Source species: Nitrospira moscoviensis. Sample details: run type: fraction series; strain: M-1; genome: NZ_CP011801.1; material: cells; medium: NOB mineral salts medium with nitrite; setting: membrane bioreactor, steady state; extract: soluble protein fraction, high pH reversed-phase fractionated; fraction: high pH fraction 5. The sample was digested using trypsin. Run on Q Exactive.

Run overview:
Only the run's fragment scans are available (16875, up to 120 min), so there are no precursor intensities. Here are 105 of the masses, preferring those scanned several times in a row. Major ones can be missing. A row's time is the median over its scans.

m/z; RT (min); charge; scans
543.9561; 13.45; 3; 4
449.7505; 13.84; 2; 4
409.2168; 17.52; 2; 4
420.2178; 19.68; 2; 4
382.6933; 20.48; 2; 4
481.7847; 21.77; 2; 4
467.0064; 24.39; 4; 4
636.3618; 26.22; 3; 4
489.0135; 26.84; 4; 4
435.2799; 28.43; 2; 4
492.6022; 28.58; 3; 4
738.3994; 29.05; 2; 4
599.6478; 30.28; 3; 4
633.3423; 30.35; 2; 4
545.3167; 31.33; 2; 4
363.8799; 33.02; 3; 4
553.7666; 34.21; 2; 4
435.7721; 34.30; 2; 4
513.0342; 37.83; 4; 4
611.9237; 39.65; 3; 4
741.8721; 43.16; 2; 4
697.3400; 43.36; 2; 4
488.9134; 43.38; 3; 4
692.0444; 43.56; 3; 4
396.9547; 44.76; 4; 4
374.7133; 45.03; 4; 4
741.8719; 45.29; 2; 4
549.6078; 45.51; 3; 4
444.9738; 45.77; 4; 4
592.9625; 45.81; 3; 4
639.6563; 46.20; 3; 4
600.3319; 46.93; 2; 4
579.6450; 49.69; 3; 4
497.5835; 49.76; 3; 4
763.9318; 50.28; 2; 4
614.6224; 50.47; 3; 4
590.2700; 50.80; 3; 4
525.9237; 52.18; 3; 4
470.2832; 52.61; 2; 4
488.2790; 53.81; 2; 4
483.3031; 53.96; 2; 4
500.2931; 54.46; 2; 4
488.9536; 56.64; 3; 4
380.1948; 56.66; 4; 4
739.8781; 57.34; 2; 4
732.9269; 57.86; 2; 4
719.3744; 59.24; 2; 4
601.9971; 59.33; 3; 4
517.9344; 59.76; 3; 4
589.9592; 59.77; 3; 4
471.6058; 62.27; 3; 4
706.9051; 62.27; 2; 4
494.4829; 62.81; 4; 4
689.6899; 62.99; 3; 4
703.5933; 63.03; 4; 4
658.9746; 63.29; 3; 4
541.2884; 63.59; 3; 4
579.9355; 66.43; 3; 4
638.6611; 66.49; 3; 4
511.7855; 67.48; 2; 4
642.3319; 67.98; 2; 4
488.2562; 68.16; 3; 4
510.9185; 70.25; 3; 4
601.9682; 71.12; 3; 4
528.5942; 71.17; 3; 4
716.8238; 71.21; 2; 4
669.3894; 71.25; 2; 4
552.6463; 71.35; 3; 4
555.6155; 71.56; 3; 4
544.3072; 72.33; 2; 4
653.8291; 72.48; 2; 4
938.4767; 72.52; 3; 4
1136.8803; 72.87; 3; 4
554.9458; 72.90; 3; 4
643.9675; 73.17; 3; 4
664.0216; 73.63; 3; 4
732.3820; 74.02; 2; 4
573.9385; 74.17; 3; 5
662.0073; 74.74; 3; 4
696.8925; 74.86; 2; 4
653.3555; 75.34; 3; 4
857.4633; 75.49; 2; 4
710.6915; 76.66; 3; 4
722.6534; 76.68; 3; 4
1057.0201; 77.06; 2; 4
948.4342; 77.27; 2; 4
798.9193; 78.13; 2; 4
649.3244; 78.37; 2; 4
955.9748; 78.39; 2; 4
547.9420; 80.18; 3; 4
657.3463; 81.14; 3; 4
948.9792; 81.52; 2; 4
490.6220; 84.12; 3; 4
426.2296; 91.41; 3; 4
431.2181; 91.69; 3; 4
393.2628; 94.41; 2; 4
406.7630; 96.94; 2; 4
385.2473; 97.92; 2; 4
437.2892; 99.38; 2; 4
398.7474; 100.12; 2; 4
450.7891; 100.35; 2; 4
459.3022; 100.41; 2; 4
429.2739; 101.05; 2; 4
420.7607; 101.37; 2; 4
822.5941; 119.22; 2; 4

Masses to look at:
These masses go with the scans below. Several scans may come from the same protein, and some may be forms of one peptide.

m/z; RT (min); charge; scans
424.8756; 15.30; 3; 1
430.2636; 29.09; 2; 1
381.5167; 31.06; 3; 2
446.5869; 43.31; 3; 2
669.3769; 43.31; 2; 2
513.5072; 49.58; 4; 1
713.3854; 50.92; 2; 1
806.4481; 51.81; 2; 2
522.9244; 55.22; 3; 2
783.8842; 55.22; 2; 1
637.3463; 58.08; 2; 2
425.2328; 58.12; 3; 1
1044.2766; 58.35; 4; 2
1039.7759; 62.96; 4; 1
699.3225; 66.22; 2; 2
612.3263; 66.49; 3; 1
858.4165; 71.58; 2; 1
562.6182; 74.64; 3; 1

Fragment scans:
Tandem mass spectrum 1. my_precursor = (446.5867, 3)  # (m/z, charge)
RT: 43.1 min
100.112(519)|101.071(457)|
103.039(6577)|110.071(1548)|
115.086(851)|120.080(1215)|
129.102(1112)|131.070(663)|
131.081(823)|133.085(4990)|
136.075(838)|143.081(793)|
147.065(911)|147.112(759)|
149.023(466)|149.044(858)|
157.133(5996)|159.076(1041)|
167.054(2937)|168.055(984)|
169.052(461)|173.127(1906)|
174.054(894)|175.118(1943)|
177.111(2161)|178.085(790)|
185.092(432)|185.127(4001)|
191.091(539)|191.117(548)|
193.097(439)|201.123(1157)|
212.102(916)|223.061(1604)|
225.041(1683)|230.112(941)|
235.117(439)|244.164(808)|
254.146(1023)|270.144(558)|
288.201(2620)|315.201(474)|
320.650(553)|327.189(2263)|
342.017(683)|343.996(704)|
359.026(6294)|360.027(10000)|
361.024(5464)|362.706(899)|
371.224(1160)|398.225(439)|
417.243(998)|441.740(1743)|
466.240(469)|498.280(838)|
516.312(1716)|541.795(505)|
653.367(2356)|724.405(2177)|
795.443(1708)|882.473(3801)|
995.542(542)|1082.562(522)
Ions assigned: 175.118 = y_1 +R, 288.201 = y_2 +I, 417.243 = y_3 +E, 516.312 = y_4 +V, 653.367 = y_5 +H, 327.189 = y_5^2, 724.405 = y_6 +A, 362.706 = y_6^2, 795.443 = y_7 +A, 398.225 = y_7^2, 882.473 = y_8 +S, 441.740 = y_8^2, 498.280 = y_9^2 +L, 541.795 = y_10^2 +S, 185.127 = b_2 +LA, 157.133 = a_2, 212.102 = int. AAS-18, 230.112 = int. AAS, 110.071 = imm(H)
Candidate peptides:
1) LAASLSAAHVEIR, 99%
Source protein: Gamma-glutamyl phosphate reductase (proA, A0A0K2GFW8)

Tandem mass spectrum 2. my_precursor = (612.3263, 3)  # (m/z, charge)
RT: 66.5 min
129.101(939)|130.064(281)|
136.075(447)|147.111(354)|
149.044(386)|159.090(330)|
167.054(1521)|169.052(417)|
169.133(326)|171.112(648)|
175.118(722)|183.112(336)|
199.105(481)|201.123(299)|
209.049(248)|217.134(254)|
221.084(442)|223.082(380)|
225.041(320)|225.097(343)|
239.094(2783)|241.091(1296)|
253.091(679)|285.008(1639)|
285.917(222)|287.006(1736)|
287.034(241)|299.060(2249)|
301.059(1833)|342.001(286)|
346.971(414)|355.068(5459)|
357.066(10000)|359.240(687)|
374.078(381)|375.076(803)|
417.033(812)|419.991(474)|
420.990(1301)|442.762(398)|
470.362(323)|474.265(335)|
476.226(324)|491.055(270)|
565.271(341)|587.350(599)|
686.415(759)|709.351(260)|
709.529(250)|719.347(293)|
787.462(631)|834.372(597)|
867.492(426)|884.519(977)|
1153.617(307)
Ions assigned: 175.118 = y_1 +R, 359.240 = y_3 +AL, 474.265 = y_4 +D, 587.350 = y_5 +L, 686.415 = y_6 +V, 787.462 = y_7 +T, 884.519 = y_8 +P, 442.762 = y_8^2, 565.271 = b_6, 476.226 = b_10^2, 867.492 = y_8-17, 834.372 = b_9-18, 201.123 = a_2
Candidate peptides:
1) EVAGHAAESVPTVLDALR, 90%
Source protein: tRNA pseudouridine synthase D (truD, A0A0K2G7H7)

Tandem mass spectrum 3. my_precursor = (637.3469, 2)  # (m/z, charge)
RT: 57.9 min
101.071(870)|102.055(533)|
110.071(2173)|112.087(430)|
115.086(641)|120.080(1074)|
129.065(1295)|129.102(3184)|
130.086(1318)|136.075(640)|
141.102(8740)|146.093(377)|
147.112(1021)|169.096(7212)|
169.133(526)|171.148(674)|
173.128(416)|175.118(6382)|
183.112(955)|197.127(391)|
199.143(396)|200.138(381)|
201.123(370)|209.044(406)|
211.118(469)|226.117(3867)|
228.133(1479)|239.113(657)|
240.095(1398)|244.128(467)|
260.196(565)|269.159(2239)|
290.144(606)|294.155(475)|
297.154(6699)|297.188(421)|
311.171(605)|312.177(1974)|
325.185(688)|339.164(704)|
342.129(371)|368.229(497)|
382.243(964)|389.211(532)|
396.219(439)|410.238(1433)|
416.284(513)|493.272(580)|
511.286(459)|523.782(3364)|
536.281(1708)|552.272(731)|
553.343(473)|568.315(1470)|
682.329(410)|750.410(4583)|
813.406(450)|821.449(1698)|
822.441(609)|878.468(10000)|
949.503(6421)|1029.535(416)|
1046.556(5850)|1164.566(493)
Ions assigned: 175.118 = y_1 +R, 290.144 = y_2 +D, 389.211 = y_3 +V, 536.281 = y_4 +F, 750.410 = y_6 +IT, 821.449 = y_7 +A, 878.468 = y_8 +G, 949.503 = y_9 +A, 1046.556 = y_10 +P, 523.782 = y_10^2, 129.065 = b_2 +AG, 228.133 = b_3 +V, 325.185 = b_4 +P, 396.219 = b_5 +A, 1029.535 = y_10-17, 101.071 = a_2, 200.138 = a_3, 297.188 = a_4, 368.229 = a_5, 141.102 = int. PA-28, 169.096 = int. PA, 169.133 = int. VP-28, 197.127 = int. VP, 226.117 = int. PAG, 297.154 = int. PAGA, 410.238 = int. PAGAI, 511.286 = int. PAGAIT, 112.087 = imm(R-17), 120.080 = imm(F)
Candidate peptides:
1) AGVPAGAITFVDR, 99%
Source protein: Gamma-glutamyl phosphate reductase (proA, A0A0K2GFW8)

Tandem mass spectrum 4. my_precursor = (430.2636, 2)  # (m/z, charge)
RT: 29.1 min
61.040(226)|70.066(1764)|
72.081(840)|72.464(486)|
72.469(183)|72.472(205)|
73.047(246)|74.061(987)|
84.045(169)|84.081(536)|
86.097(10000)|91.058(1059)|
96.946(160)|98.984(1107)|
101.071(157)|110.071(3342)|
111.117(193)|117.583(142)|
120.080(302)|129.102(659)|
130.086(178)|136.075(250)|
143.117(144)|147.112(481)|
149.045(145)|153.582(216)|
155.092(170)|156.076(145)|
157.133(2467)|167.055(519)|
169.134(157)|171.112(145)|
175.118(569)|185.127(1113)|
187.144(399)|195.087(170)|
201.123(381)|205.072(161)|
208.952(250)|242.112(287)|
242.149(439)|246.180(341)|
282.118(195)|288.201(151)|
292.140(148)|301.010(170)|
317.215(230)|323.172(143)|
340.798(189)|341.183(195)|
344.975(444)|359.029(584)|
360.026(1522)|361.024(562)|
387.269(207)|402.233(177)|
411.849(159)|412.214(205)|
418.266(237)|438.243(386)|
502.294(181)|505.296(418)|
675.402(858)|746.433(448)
Ions assigned: 147.112 = y_1 +K, 246.180 = y_2 +V, 317.215 = y_3 +A, 418.266 = y_4 +T, 505.296 = y_5 +S, 675.402 = y_7 +GL, 746.433 = y_8 +A, 185.127 = b_2 +LA, 242.149 = b_3 +G, 129.102 = y_1-18, 130.086 = y_1-17, 201.123 = y_4-17^2, 157.133 = a_2, 143.117 = int. GL-28, 171.112 = int. GL, 72.081 = imm(V), 74.061 = imm(T), 84.081 = imm(K-17), 86.097 = imm(L/I)
Candidate peptides:
1) LAGLSTAVK, 99%
Source protein: Gamma-glutamyl phosphate reductase (proA, A0A0K2GFW8)

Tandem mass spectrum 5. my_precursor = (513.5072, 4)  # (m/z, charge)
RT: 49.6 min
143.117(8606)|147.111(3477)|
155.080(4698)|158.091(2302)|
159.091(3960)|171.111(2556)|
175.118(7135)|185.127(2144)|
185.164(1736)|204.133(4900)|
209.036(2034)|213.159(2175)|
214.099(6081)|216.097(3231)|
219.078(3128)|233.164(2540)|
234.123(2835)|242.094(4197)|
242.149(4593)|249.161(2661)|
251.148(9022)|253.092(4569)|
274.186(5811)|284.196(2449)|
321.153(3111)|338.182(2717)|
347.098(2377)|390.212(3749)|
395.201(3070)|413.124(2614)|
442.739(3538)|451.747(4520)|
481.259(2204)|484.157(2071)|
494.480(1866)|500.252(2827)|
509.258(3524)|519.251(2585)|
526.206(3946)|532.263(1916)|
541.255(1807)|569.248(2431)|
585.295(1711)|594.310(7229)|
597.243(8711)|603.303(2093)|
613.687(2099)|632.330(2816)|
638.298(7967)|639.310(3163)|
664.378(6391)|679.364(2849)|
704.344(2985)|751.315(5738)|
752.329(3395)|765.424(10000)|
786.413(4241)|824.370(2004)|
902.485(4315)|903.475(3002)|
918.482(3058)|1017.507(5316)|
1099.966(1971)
Ions assigned: 175.118 = y_1 +R, 338.182 = y_2 +Y, 664.378 = y_5 +NLV, 765.424 = y_6 +T, 902.485 = y_7 +H, 451.747 = y_7^2, 1017.507 = y_8 +D, 509.258 = y_8^2, 594.310 = y_10^2 +AV, 679.364 = y_12^2 +GL, 251.148 = b_2 +LH, 526.206 = b_4 +C(cam)D, 597.243 = b_5 +A, 751.315 = b_7 +PG, 158.091 = y_1-17, 321.153 = y_2-17, 442.739 = y_7-18^2, 500.252 = y_8-18^2, 569.248 = a_5, 242.149 = int. GLA, 284.196 = int. LAV, 413.124 = int. HC(cam)D, 484.157 = int. HC(cam)DA
Candidate peptides:
1) LHC(cam)DAPGLAVDHTNLVYR, 99%
Source protein: 4-diphosphocytidyl-2-C-methyl-D-erythritol kinase (ispE, A0A0K2G7X7)

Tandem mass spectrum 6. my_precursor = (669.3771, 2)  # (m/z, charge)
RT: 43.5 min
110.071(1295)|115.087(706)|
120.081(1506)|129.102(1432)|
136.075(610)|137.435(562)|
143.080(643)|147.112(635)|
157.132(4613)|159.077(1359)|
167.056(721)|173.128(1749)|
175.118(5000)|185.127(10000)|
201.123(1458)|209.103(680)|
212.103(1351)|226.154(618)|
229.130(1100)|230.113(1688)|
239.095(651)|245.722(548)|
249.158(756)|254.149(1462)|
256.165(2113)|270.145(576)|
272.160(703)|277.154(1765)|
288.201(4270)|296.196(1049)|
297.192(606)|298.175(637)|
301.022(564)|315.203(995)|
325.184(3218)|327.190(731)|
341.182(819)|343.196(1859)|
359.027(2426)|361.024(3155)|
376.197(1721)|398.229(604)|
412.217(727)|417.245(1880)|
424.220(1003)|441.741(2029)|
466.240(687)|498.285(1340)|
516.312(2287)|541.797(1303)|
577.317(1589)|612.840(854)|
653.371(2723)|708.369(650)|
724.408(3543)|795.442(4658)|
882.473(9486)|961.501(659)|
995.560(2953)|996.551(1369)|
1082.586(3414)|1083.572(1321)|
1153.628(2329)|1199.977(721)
Same neutral mass as scan 1, at another charge and at about the same time. Shared peaks include scan 1's y_5, y_6, y_7, y_7^2, y_8, y_8^2, y_9^2 and y_10^2.
Ions assigned: 175.118 = y_1 +R, 288.201 = y_2 +I, 417.245 = y_3 +E, 516.312 = y_4 +V, 653.371 = y_5 +H, 724.408 = y_6 +A, 795.442 = y_7 +A, 398.229 = y_7^2, 882.473 = y_8 +S, 441.741 = y_8^2, 995.560 = y_9 +L, 498.285 = y_9^2, 1082.586 = y_10 +S, 541.797 = y_10^2, 1153.628 = y_11 +A, 577.317 = y_11^2, 612.840 = y_12^2 +A, 185.127 = b_2 +LA, 256.165 = b_3 +A, 343.196 = b_4 +S, 325.184 = b_4-18, 157.132 = a_2, 315.203 = a_4, 115.087 = int. AA-28, 143.080 = int. AA, 159.077 = int. AS, 173.128 = int. SL-28, 201.123 = int. SL, 209.103 = int. AH, 212.103 = int. AAS-18, 230.113 = int. AAS, 254.149 = int. ASL-18, 272.160 = int. ASL, 110.071 = imm(H)
Candidate peptides:
1) LAASLSAAHVEIR, 99%
Source protein: Gamma-glutamyl phosphate reductase (proA, A0A0K2GFW8)

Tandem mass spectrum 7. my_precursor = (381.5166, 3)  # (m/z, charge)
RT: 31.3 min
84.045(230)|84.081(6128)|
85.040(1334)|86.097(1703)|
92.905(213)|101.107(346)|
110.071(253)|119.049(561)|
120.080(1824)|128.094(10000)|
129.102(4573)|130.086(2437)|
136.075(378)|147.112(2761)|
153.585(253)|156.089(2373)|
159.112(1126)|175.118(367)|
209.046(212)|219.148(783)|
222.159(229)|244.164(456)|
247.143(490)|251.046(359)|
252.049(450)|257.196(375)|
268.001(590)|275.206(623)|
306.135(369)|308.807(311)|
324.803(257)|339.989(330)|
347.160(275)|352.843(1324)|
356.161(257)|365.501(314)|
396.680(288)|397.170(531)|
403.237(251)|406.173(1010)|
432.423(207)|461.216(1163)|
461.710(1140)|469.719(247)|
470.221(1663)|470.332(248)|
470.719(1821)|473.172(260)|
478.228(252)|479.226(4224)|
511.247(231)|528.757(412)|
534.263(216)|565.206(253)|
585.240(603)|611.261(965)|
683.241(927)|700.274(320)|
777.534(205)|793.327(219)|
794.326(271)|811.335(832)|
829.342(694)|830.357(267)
Ions assigned: none made
Candidate peptides: unidentified

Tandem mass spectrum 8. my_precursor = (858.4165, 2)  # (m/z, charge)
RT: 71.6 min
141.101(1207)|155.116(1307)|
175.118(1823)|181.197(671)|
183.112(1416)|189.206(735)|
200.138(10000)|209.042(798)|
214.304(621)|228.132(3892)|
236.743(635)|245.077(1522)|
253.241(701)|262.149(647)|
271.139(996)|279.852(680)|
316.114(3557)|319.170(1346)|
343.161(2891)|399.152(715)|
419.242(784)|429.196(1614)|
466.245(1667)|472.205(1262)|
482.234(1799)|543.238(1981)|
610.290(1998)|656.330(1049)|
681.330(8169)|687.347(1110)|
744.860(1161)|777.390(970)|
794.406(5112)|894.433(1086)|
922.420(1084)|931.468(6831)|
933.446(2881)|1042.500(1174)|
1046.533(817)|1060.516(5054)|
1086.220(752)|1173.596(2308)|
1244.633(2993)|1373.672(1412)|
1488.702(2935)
Ions assigned: 175.118 = y_1 +R, 262.149 = y_2 +S, 319.170 = y_3 +G, 482.234 = y_4 +Y, 610.290 = y_5 +Q, 681.330 = y_6 +A, 794.406 = y_7 +I, 931.468 = y_8 +H, 466.245 = y_8^2, 1060.516 = y_9 +E, 1173.596 = y_10 +L, 1244.633 = y_11 +A, 1373.672 = y_12 +E, 687.347 = y_12^2, 1488.702 = y_13 +D, 744.860 = y_13^2, 228.132 = b_2 +NI, 343.161 = b_3 +D, 472.205 = b_4 +E, 543.238 = b_5 +A, 656.330 = b_6 +L, 922.420 = b_8 +EH, 777.390 = y_7-17, 1042.500 = y_9-18, 200.138 = a_2, 894.433 = a_8, 245.077 = int. DE, 316.114 = int. DEA, 429.196 = int. IDEA
Candidate peptides:
1) NIDEALEHIAQYGSR, 99%
Source protein: Gamma-glutamyl phosphate reductase (proA, A0A0K2GFW8)

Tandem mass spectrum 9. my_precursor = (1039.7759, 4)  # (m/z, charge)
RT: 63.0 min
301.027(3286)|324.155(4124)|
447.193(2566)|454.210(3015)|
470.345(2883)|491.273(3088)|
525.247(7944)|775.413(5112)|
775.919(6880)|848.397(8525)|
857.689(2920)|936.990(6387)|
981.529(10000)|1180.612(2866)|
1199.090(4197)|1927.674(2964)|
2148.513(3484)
Ions assigned: 981.529 = y_9, 491.273 = y_9^2, 775.413 = y_15^2, 936.990 = y_18^2 +PPE, 1199.090 = y_23^2, 1180.612 = b_11, 324.155 = int. PPE, 454.210 = int. QPPM, 525.247 = int. PPMQA, 775.919 = y_15^2+i
Candidate peptides:
1) SLDGINNLKPQPPQEQPPMQAPPEPPTATTPPATENPKK, 60%
Source protein: Uncharacterized protein (NITMOv2_3159, A0A0K2GF21), if the peptide is right

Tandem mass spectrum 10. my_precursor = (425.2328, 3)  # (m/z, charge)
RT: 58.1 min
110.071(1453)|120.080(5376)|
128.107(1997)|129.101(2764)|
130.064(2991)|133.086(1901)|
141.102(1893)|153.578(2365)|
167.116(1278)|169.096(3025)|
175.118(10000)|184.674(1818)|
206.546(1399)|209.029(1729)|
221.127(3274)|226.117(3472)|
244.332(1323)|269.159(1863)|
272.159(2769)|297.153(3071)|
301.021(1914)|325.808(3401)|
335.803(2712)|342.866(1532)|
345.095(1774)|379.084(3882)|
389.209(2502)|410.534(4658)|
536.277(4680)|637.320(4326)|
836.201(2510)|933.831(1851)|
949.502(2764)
Same neutral mass as scan 3, in a different charge state and at about the same time. Recurring here: scan 3's y_1, y_3, y_4 and y_9.
Ions assigned: 175.118 = y_1 +R, 389.209 = y_3 +VD, 536.277 = y_4 +F, 637.320 = y_5 +T, 949.502 = y_9, 226.117 = int. PAG, 297.153 = int. PAGA, 120.080 = imm(F)
Candidate peptides:
1) AGVPAGAITFVDR, 90%
Source protein: Gamma-glutamyl phosphate reductase (proA, A0A0K2GFW8)

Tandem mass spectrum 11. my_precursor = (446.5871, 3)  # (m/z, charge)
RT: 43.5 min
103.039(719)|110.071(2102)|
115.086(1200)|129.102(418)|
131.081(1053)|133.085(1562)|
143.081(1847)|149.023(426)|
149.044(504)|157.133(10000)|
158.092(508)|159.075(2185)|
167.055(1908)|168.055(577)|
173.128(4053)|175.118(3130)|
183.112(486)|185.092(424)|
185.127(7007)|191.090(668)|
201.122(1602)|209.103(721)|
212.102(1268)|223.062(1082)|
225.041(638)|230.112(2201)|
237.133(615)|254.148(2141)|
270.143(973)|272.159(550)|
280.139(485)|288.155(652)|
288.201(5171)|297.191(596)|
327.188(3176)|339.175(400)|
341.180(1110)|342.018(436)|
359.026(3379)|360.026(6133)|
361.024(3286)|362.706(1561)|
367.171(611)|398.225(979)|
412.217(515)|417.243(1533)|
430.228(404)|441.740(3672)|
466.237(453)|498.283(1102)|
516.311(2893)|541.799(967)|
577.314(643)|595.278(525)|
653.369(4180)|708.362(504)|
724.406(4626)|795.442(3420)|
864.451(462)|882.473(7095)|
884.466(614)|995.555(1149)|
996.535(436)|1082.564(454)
The same neutral mass as scan 6, in a different charge state and at about the same time. Shared peaks include scan 6's y_7, y_7^2, y_8, y_8^2, y_9, y_9^2, y_10^2 and y_11^2.
Ions assigned: 175.118 = y_1 +R, 288.201 = y_2 +I, 417.243 = y_3 +E, 516.311 = y_4 +V, 653.369 = y_5 +H, 327.188 = y_5^2, 724.406 = y_6 +A, 362.706 = y_6^2, 795.442 = y_7 +A, 398.225 = y_7^2, 882.473 = y_8 +S, 441.740 = y_8^2, 995.555 = y_9 +L, 498.283 = y_9^2, 541.799 = y_10^2 +S, 577.314 = y_11^2 +A, 185.127 = b_2 +LA, 158.092 = y_1-17, 157.133 = a_2, 115.086 = int. AA-28, 131.081 = int. AS-28, 143.081 = int. AA, 159.075 = int. AS, 173.128 = int. SL-28, 183.112 = int. SL-18, 201.122 = int. SL, 209.103 = int. AH, 212.102 = int. AAS-18, 230.112 = int. AAS, 237.133 = int. HV, 254.148 = int. ASL-18, 270.143 = int. SLS-18, 272.159 = int. ASL, 280.139 = int. AAH, 288.155 = int. SLS, 367.171 = int. SAAH, 110.071 = imm(H)
Candidate peptides:
1) LAASLSAAHVEIR, 99%
Source protein: Gamma-glutamyl phosphate reductase (proA, A0A0K2GFW8)

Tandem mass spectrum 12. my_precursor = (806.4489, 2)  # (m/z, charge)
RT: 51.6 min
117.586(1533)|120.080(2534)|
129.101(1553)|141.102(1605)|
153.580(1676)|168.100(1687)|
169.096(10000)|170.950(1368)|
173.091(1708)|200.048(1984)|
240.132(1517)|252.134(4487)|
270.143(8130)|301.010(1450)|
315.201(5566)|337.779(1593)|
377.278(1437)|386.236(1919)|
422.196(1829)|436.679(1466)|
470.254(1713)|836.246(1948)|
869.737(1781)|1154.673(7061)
Ions assigned: 315.201 = y_3 +PAK, 386.236 = y_4 +A, 1154.673 = y_12, 129.101 = y_1-18, 252.134 = int. PAT-18, 270.143 = int. PAT
Candidate peptides:
1) TSPATPTTAVSVLAPAK, 60%
Source protein: 4-diphosphocytidyl-2-C-methyl-D-erythritol kinase (ispE, A0A0K2G7X7), if the peptide is right

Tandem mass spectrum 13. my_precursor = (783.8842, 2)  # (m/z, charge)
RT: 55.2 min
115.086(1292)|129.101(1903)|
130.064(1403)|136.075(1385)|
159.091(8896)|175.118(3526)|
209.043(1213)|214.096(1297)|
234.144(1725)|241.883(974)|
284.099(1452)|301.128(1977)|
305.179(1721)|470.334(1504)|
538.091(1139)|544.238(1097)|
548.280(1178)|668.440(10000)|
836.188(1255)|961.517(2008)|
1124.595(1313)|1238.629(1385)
Ions assigned: 234.144 = y_2 +SK, 305.179 = y_3 +A, 548.280 = y_5 +GW, 961.517 = y_9, 1124.595 = y_10 +Y, 1238.629 = y_11 +N, 129.101 = y_1-18, 115.086 = a_2, 301.128 = int. WN, 136.075 = imm(Y), 159.091 = imm(W)
Candidate peptides:
1) AAWNYAVDKGWASK, 90%
Source protein: 2-oxoglutarate:ferredoxin oxidoreductase, gamma subunit (forC, A0A0K2G856)

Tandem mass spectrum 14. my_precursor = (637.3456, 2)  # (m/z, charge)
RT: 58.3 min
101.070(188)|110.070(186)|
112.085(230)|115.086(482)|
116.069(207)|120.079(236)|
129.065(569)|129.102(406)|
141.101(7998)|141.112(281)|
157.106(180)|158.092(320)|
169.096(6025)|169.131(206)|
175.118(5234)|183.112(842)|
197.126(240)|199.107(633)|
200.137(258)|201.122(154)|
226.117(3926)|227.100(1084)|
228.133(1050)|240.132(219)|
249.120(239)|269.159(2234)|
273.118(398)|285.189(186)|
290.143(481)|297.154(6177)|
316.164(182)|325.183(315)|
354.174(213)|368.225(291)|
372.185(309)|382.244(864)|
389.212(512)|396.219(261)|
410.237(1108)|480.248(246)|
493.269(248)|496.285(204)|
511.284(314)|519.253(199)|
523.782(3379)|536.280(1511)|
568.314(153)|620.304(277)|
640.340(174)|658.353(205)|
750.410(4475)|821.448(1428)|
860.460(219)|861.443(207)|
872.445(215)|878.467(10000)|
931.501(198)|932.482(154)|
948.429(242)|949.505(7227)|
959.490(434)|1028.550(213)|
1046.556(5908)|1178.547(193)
Same neutral mass as scan 10, in a different charge state and at about the same time. Recurring here: that scan's y_1, y_3, y_4 and y_9.
Ions assigned: 175.118 = y_1 +R, 290.143 = y_2 +D, 389.212 = y_3 +V, 536.280 = y_4 +F, 750.410 = y_6 +IT, 821.448 = y_7 +A, 878.467 = y_8 +G, 949.505 = y_9 +A, 1046.556 = y_10 +P, 523.782 = y_10^2, 129.065 = b_2 +AG, 228.133 = b_3 +V, 325.183 = b_4 +P, 396.219 = b_5 +A, 157.106 = y_1-18, 158.092 = y_1-17, 273.118 = y_2-17, 372.185 = y_3-17, 519.253 = y_4-17, 620.304 = y_5-17, 860.460 = y_8-18, 861.443 = y_8-17, 931.501 = y_9-18, 932.482 = y_9-17, 1028.550 = y_10-18, 101.070 = a_2, 200.137 = a_3, 368.225 = a_5, 141.101 = int. PA-28, 169.096 = int. PA, 169.131 = int. VP-28, 197.126 = int. VP, 226.117 = int. PAG, 249.120 = int. TF, 297.154 = int. PAGA, 410.237 = int. PAGAI, 511.284 = int. PAGAIT, 112.085 = imm(R-17), 120.079 = imm(F)
Candidate peptides:
1) AGVPAGAITFVDR, 99%
Source protein: Gamma-glutamyl phosphate reductase (proA, A0A0K2GFW8)

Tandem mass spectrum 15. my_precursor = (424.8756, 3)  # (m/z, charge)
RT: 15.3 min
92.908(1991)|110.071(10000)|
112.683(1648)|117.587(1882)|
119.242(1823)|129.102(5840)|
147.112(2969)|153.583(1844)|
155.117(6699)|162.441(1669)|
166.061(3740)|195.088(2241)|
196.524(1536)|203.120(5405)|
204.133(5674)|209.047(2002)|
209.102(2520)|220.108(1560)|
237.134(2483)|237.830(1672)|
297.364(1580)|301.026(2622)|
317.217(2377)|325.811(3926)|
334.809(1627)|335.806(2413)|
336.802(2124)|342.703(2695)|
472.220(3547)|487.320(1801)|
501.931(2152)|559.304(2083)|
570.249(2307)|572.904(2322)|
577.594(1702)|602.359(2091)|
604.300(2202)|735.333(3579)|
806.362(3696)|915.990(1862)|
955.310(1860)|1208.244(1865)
Ions assigned: 147.112 = y_1 +K, 204.133 = y_2 +G, 604.300 = y_6, 735.333 = y_7 +M, 472.220 = y_9^2 +HA, 129.102 = y_1-18, 203.120 = a_2, 110.071 = imm(H)
Candidate peptides:
1) VMVHAMGTNQGK, 90%
Source protein: Uncharacterized protein (NITMOv2_2506, A0A0K2GDK2)

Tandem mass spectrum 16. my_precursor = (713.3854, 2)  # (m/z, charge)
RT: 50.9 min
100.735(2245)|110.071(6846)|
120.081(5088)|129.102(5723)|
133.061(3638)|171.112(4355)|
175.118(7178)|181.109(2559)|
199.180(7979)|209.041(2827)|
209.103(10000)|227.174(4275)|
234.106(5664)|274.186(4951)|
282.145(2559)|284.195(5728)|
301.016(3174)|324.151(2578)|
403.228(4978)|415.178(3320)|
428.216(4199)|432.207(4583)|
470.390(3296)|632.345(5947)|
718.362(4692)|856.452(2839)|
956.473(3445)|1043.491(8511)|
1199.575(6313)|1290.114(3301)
Ions assigned: 175.118 = y_1 +R, 274.186 = y_2 +V, 403.228 = y_3 +E, 718.362 = y_6 +SLD, 428.216 = y_7^2 +H, 956.473 = y_8 +T, 227.174 = b_2 +LL, 284.195 = b_3 +G, 199.180 = a_2, 110.071 = imm(H)
Candidate peptides:
1) LLGVSTHSLDEVR, 99%
Source protein: Thiamine-phosphate synthase (thiE, A0A0K2GG85)

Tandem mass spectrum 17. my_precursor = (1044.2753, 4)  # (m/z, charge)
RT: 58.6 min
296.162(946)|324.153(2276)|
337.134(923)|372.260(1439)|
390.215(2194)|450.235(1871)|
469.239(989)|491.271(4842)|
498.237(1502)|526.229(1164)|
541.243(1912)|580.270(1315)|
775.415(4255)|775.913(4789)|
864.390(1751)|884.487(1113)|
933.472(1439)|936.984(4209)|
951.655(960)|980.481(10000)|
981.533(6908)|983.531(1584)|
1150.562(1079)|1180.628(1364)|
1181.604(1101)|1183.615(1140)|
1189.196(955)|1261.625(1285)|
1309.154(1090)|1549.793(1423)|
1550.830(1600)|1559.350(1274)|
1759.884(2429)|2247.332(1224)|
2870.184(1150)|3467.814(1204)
Ions assigned: 372.260 = y_3 +PKK, 884.487 = y_8, 981.533 = y_9 +P, 491.271 = y_9^2, 1183.615 = y_11 +TT, 1549.793 = y_15, 775.415 = y_15^2, 936.984 = y_18^2 +PPE, 933.472 = y_26^3, 1180.628 = b_11, 1759.884 = b_16, 1150.562 = b_21^2, 296.162 = int. PPT, 324.153 = int. PPE, 469.239 = int. ENPK, 541.243 = int. PPM(ox)QA, 580.270 = int. PPQEQ, 775.913 = y_15^2+i
Candidate peptides:
1) SLDGINNLKPQPPQEQPPM(ox)QAPPEPPTATTPPATENPKK selected as M+2, 60%
Source protein: Uncharacterized protein (NITMOv2_3159, A0A0K2GF21), if the peptide is right

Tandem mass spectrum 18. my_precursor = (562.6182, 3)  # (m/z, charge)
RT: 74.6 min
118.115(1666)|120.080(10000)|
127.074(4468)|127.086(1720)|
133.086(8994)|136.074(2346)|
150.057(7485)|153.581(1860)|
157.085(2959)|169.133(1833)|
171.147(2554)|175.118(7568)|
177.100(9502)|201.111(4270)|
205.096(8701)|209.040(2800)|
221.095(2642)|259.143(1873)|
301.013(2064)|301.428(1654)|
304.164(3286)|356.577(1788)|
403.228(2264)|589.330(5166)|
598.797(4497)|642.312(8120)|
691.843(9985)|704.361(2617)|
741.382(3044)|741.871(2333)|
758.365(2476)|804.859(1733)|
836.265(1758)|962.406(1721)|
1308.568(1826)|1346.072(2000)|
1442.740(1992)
Ions assigned: 175.118 = y_1 +R, 589.330 = y_5, 598.797 = y_12^2, 642.312 = y_13^2 +S, 691.843 = y_14^2 +V, 741.382 = y_15^2 +V, 205.096 = b_2 +GF, 304.164 = b_3 +V, 403.228 = b_4 +V, 758.365 = b_9-18, 177.100 = a_2, 120.080 = imm(F)
Candidate peptides:
1) GFVVSGGTAALDSVVER, carrying a sodium ion in place of a proton (+21.982 Da) at an undetermined site, 40%
Source protein: 2-oxoglutarate:ferredoxin oxidoreductase, gamma subunit (forC, A0A0K2G856), if the peptide is right

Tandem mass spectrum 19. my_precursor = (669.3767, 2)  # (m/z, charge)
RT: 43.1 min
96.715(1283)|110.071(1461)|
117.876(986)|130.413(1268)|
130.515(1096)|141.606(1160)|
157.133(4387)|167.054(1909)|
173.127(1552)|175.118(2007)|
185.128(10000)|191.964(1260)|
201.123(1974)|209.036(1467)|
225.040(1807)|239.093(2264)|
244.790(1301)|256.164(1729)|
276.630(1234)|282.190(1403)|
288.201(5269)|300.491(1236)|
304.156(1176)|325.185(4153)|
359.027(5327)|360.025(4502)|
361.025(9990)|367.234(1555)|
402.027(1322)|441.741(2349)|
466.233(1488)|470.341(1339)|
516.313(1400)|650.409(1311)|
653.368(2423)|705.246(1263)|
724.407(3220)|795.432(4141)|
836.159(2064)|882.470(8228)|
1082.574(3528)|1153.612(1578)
The same neutral mass as scan 1, in a different charge state and at about the same time. Recurring here: that scan's y_1, y_2, y_4, y_5, y_6, y_7, y_8 and y_8^2.
Ions assigned: 175.118 = y_1 +R, 288.201 = y_2 +I, 516.313 = y_4 +VE, 653.368 = y_5 +H, 724.407 = y_6 +A, 795.432 = y_7 +A, 882.470 = y_8 +S, 441.741 = y_8^2, 1082.574 = y_10 +SL, 1153.612 = y_11 +A, 185.128 = b_2 +LA, 256.164 = b_3 +A, 325.185 = b_4-18, 157.133 = a_2, 173.127 = int. SL-28, 201.123 = int. SL, 110.071 = imm(H)
Candidate peptides:
1) LAASLSAAHVEIR, 99%
Source protein: Gamma-glutamyl phosphate reductase (proA, A0A0K2GFW8)

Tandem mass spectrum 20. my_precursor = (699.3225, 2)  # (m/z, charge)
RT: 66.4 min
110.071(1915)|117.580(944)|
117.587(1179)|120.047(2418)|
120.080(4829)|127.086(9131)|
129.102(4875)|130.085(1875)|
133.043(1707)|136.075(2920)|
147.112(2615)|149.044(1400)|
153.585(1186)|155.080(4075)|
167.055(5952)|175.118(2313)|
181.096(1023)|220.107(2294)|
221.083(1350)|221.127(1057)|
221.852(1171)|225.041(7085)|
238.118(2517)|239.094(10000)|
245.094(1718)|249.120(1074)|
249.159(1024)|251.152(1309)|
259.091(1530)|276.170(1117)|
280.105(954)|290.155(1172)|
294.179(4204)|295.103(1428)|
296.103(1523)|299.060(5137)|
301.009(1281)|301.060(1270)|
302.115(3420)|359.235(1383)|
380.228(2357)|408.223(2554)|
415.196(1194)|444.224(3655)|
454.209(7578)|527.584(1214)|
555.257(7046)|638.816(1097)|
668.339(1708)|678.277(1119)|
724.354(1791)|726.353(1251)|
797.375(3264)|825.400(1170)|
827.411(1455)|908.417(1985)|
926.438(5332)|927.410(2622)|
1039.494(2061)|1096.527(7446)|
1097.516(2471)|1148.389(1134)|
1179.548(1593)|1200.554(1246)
Ions assigned: 147.112 = y_1 +K, 294.179 = y_2 +F, 454.209 = y_3 +C(cam), 555.257 = y_4 +T, 668.339 = y_5 +L, 797.375 = y_6 +E, 1096.527 = y_9 +GLE, 155.080 = b_2 +GP, 302.115 = b_3 +M(ox), 129.102 = y_1-18, 130.085 = y_1-17, 276.170 = y_2-18, 908.417 = y_7-18, 238.118 = b_3-64, 408.223 = b_5-64, 127.086 = a_2, 415.196 = int. PM(ox)GL, 120.080 = imm(F), 133.043 = imm(C(cam))
Candidate peptides:
1) GPM(ox)GLEELTC(cam)FK, 99%
Source protein: Gamma-glutamyl phosphate reductase (proA, A0A0K2GFW8)

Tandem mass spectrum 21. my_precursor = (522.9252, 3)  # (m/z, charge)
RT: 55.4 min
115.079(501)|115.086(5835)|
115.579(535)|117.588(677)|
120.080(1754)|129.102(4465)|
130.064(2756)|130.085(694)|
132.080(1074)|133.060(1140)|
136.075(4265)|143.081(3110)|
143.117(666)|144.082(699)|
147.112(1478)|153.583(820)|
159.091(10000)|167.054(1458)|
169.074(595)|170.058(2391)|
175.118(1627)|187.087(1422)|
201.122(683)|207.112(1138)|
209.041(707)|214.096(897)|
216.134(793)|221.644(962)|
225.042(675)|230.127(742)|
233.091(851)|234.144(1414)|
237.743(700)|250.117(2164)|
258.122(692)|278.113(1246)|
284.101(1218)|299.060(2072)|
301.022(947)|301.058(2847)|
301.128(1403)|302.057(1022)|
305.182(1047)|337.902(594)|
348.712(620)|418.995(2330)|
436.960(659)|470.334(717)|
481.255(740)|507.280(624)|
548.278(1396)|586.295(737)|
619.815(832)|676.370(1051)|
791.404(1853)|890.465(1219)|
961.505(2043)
The same neutral mass as scan 13, at another charge and at about the same time. The peaks in common include that scan's y_2, y_3, y_5 and y_9.
Ions assigned: 147.112 = y_1 +K, 234.144 = y_2 +S, 305.182 = y_3 +A, 548.278 = y_5 +GW, 676.370 = y_6 +K, 791.404 = y_7 +D, 890.465 = y_8 +V, 961.505 = y_9 +A, 481.255 = y_9^2, 619.815 = y_11^2 +NY, 143.081 = b_2 +AA, 129.102 = y_1-18, 130.085 = y_1-17, 216.134 = y_2-18, 115.086 = a_2, 230.127 = int. AW-28, 250.117 = int. NY-28, 258.122 = int. AW, 278.113 = int. NY, 301.128 = int. WN, 136.075 = imm(Y), 159.091 = imm(W), 144.082 = b_2+i
Candidate peptides:
1) AAWNYAVDKGWASK, 99%
Source protein: 2-oxoglutarate:ferredoxin oxidoreductase, gamma subunit (forC, A0A0K2G856)

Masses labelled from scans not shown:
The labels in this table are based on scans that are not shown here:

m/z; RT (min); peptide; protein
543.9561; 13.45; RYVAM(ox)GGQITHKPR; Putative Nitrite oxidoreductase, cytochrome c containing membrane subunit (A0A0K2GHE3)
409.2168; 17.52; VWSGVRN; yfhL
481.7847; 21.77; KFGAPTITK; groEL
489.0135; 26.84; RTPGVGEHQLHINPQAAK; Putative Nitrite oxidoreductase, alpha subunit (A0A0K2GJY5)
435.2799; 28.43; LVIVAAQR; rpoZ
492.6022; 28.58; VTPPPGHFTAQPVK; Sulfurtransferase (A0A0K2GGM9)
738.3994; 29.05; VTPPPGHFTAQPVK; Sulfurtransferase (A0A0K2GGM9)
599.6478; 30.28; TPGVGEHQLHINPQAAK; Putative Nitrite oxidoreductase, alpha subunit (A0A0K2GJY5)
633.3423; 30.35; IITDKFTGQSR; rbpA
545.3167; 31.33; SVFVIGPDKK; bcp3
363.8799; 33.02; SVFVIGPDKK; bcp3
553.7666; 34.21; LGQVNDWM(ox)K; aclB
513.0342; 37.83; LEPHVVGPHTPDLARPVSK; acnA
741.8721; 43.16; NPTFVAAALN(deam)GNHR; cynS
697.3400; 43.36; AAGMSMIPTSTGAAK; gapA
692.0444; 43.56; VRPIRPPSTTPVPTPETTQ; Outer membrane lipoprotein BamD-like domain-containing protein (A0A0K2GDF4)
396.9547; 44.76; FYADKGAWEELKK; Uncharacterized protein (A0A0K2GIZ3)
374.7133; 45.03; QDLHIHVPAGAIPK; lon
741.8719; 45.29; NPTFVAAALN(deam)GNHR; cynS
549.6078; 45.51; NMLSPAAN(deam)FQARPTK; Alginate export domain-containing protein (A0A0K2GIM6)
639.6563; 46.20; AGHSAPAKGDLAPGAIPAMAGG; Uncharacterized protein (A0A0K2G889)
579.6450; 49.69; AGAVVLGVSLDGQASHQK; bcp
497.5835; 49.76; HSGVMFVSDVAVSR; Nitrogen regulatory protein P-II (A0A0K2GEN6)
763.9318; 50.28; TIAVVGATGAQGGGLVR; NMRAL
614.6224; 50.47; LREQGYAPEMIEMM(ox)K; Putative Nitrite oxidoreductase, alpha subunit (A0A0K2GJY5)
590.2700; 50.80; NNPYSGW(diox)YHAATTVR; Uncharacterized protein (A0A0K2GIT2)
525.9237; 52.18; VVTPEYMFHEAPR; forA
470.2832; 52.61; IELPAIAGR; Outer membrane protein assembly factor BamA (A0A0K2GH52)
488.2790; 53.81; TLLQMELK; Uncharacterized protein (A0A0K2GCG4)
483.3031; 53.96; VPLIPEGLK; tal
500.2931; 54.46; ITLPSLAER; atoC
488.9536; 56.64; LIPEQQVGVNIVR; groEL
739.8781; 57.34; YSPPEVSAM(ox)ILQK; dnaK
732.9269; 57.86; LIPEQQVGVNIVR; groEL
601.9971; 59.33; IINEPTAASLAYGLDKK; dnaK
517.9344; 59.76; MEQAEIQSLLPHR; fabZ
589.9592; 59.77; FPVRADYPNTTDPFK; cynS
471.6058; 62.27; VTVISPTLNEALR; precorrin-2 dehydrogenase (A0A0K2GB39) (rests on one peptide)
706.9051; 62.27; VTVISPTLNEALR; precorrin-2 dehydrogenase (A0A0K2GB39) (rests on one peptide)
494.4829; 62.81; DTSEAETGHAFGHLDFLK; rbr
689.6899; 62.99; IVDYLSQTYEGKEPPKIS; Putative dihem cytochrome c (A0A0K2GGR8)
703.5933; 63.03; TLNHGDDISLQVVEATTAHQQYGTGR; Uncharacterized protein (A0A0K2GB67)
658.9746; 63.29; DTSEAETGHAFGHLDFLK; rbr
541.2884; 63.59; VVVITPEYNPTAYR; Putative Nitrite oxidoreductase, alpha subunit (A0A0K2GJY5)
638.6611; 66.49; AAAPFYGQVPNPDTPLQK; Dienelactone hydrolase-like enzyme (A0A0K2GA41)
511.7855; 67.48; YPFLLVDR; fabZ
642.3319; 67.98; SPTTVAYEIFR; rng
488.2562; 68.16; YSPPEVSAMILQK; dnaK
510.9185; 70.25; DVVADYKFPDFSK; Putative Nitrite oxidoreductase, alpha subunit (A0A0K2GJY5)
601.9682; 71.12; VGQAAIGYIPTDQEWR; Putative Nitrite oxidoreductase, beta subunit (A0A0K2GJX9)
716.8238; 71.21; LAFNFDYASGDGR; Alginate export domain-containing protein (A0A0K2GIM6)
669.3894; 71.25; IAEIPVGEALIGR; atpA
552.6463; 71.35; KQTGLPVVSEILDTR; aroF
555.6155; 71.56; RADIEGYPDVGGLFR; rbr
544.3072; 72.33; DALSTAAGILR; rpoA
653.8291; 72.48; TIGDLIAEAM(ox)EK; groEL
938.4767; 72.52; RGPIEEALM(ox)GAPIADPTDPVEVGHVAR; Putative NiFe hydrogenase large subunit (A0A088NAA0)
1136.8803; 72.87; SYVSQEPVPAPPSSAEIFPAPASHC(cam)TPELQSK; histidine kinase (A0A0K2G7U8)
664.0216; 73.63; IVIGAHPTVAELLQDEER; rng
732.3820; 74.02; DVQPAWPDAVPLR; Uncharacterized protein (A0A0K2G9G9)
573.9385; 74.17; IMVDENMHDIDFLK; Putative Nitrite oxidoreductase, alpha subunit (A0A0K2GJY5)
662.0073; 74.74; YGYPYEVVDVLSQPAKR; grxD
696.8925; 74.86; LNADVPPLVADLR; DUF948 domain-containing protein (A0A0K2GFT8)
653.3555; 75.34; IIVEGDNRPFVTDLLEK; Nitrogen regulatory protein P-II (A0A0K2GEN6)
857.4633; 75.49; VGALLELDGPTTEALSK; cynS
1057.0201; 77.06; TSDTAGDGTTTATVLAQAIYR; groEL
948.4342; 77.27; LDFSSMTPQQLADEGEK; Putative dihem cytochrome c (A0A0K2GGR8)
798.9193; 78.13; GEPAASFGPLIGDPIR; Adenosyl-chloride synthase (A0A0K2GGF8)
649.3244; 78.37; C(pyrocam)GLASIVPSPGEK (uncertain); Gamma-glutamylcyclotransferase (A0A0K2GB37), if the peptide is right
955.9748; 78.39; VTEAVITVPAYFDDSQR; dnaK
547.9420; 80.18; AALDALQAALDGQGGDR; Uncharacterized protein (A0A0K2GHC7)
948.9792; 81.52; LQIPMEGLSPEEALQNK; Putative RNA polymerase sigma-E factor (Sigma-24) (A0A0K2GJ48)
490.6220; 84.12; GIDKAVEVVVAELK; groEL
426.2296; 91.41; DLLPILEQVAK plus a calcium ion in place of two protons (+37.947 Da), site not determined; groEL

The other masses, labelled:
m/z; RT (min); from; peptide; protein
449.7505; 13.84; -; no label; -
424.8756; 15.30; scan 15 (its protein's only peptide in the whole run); VMVHAMGTNQGK; Uncharacterized protein (A0A0K2GDK2) (rests on one peptide)
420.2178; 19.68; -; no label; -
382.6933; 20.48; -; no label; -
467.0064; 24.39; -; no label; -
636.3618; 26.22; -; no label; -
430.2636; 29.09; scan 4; LAGLSTAVK; proA
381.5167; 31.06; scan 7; no label; -
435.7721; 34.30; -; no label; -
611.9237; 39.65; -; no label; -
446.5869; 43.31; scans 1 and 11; LAASLSAAHVEIR; proA
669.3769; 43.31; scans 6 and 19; LAASLSAAHVEIR; proA
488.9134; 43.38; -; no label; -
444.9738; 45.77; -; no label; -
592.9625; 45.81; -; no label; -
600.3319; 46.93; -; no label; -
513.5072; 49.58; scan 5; LHC(cam)DAPGLAVDHTNLVYR; ispE
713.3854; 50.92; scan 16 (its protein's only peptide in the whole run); LLGVSTHSLDEVR; thiE (rests on one peptide)
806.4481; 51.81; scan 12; TSPATPTTAVSVLAPAK (uncertain); ispE, if the peptide is right
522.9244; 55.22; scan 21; AAWNYAVDKGWASK; forC
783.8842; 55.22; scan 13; AAWNYAVDKGWASK; forC
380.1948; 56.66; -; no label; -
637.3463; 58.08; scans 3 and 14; AGVPAGAITFVDR; proA
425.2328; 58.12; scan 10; AGVPAGAITFVDR; proA
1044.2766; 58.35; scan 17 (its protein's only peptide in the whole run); SLDGINNLKPQPPQEQPPM(ox)QAPPEPPTATTPPATENPKK selected as M+2 (uncertain); Uncharacterized protein (A0A0K2GF21), if the peptide is right (rests on one peptide)
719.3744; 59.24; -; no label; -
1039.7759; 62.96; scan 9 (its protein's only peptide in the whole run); SLDGINNLKPQPPQEQPPMQAPPEPPTATTPPATENPKK (uncertain); Uncharacterized protein (A0A0K2GF21), if the peptide is right (rests on one peptide)
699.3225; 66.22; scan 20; GPM(ox)GLEELTC(cam)FK; proA
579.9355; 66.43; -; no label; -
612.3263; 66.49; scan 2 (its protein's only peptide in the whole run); EVAGHAAESVPTVLDALR; truD (rests on one peptide)
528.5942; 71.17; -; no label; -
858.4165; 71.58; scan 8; NIDEALEHIAQYGSR; proA
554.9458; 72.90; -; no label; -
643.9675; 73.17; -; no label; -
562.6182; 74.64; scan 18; GFVVSGGTAALDSVVER plus a sodium ion in place of a proton (+21.982 Da), site not determined (only a guess); forC, if the peptide is right
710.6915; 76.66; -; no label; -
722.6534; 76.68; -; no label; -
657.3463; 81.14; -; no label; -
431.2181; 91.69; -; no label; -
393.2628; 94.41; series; probably a PEG-type polymer or detergent, in a series with steps of C2H4O; -
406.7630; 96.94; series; probably a PEG-type polymer or detergent, in a series with steps of C2H4O; -
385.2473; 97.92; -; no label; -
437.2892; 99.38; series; probably a PEG-type polymer or detergent, in a series with steps of C2H4O; -
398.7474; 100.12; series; probably a PEG-type polymer or detergent, in a series with steps of C2H4O; -
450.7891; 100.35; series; probably a PEG-type polymer or detergent, in a series with steps of C2H4O; -
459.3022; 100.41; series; probably a PEG-type polymer or detergent, in a series with steps of C2H4O; -
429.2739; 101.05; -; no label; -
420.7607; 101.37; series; probably a PEG-type polymer or detergent, in a series with steps of C2H4O; -
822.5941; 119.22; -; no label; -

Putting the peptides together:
- Scans 1, 3, 4, 6, 8, 10, 11, 14, 19 and 20: 5 peptides of Gamma-glutamyl phosphate reductase (proA, A0A0K2GFW8). These scans cover residues 40-48, 190-202, 297-309, 345-359 and 415-426 of its 437 residues.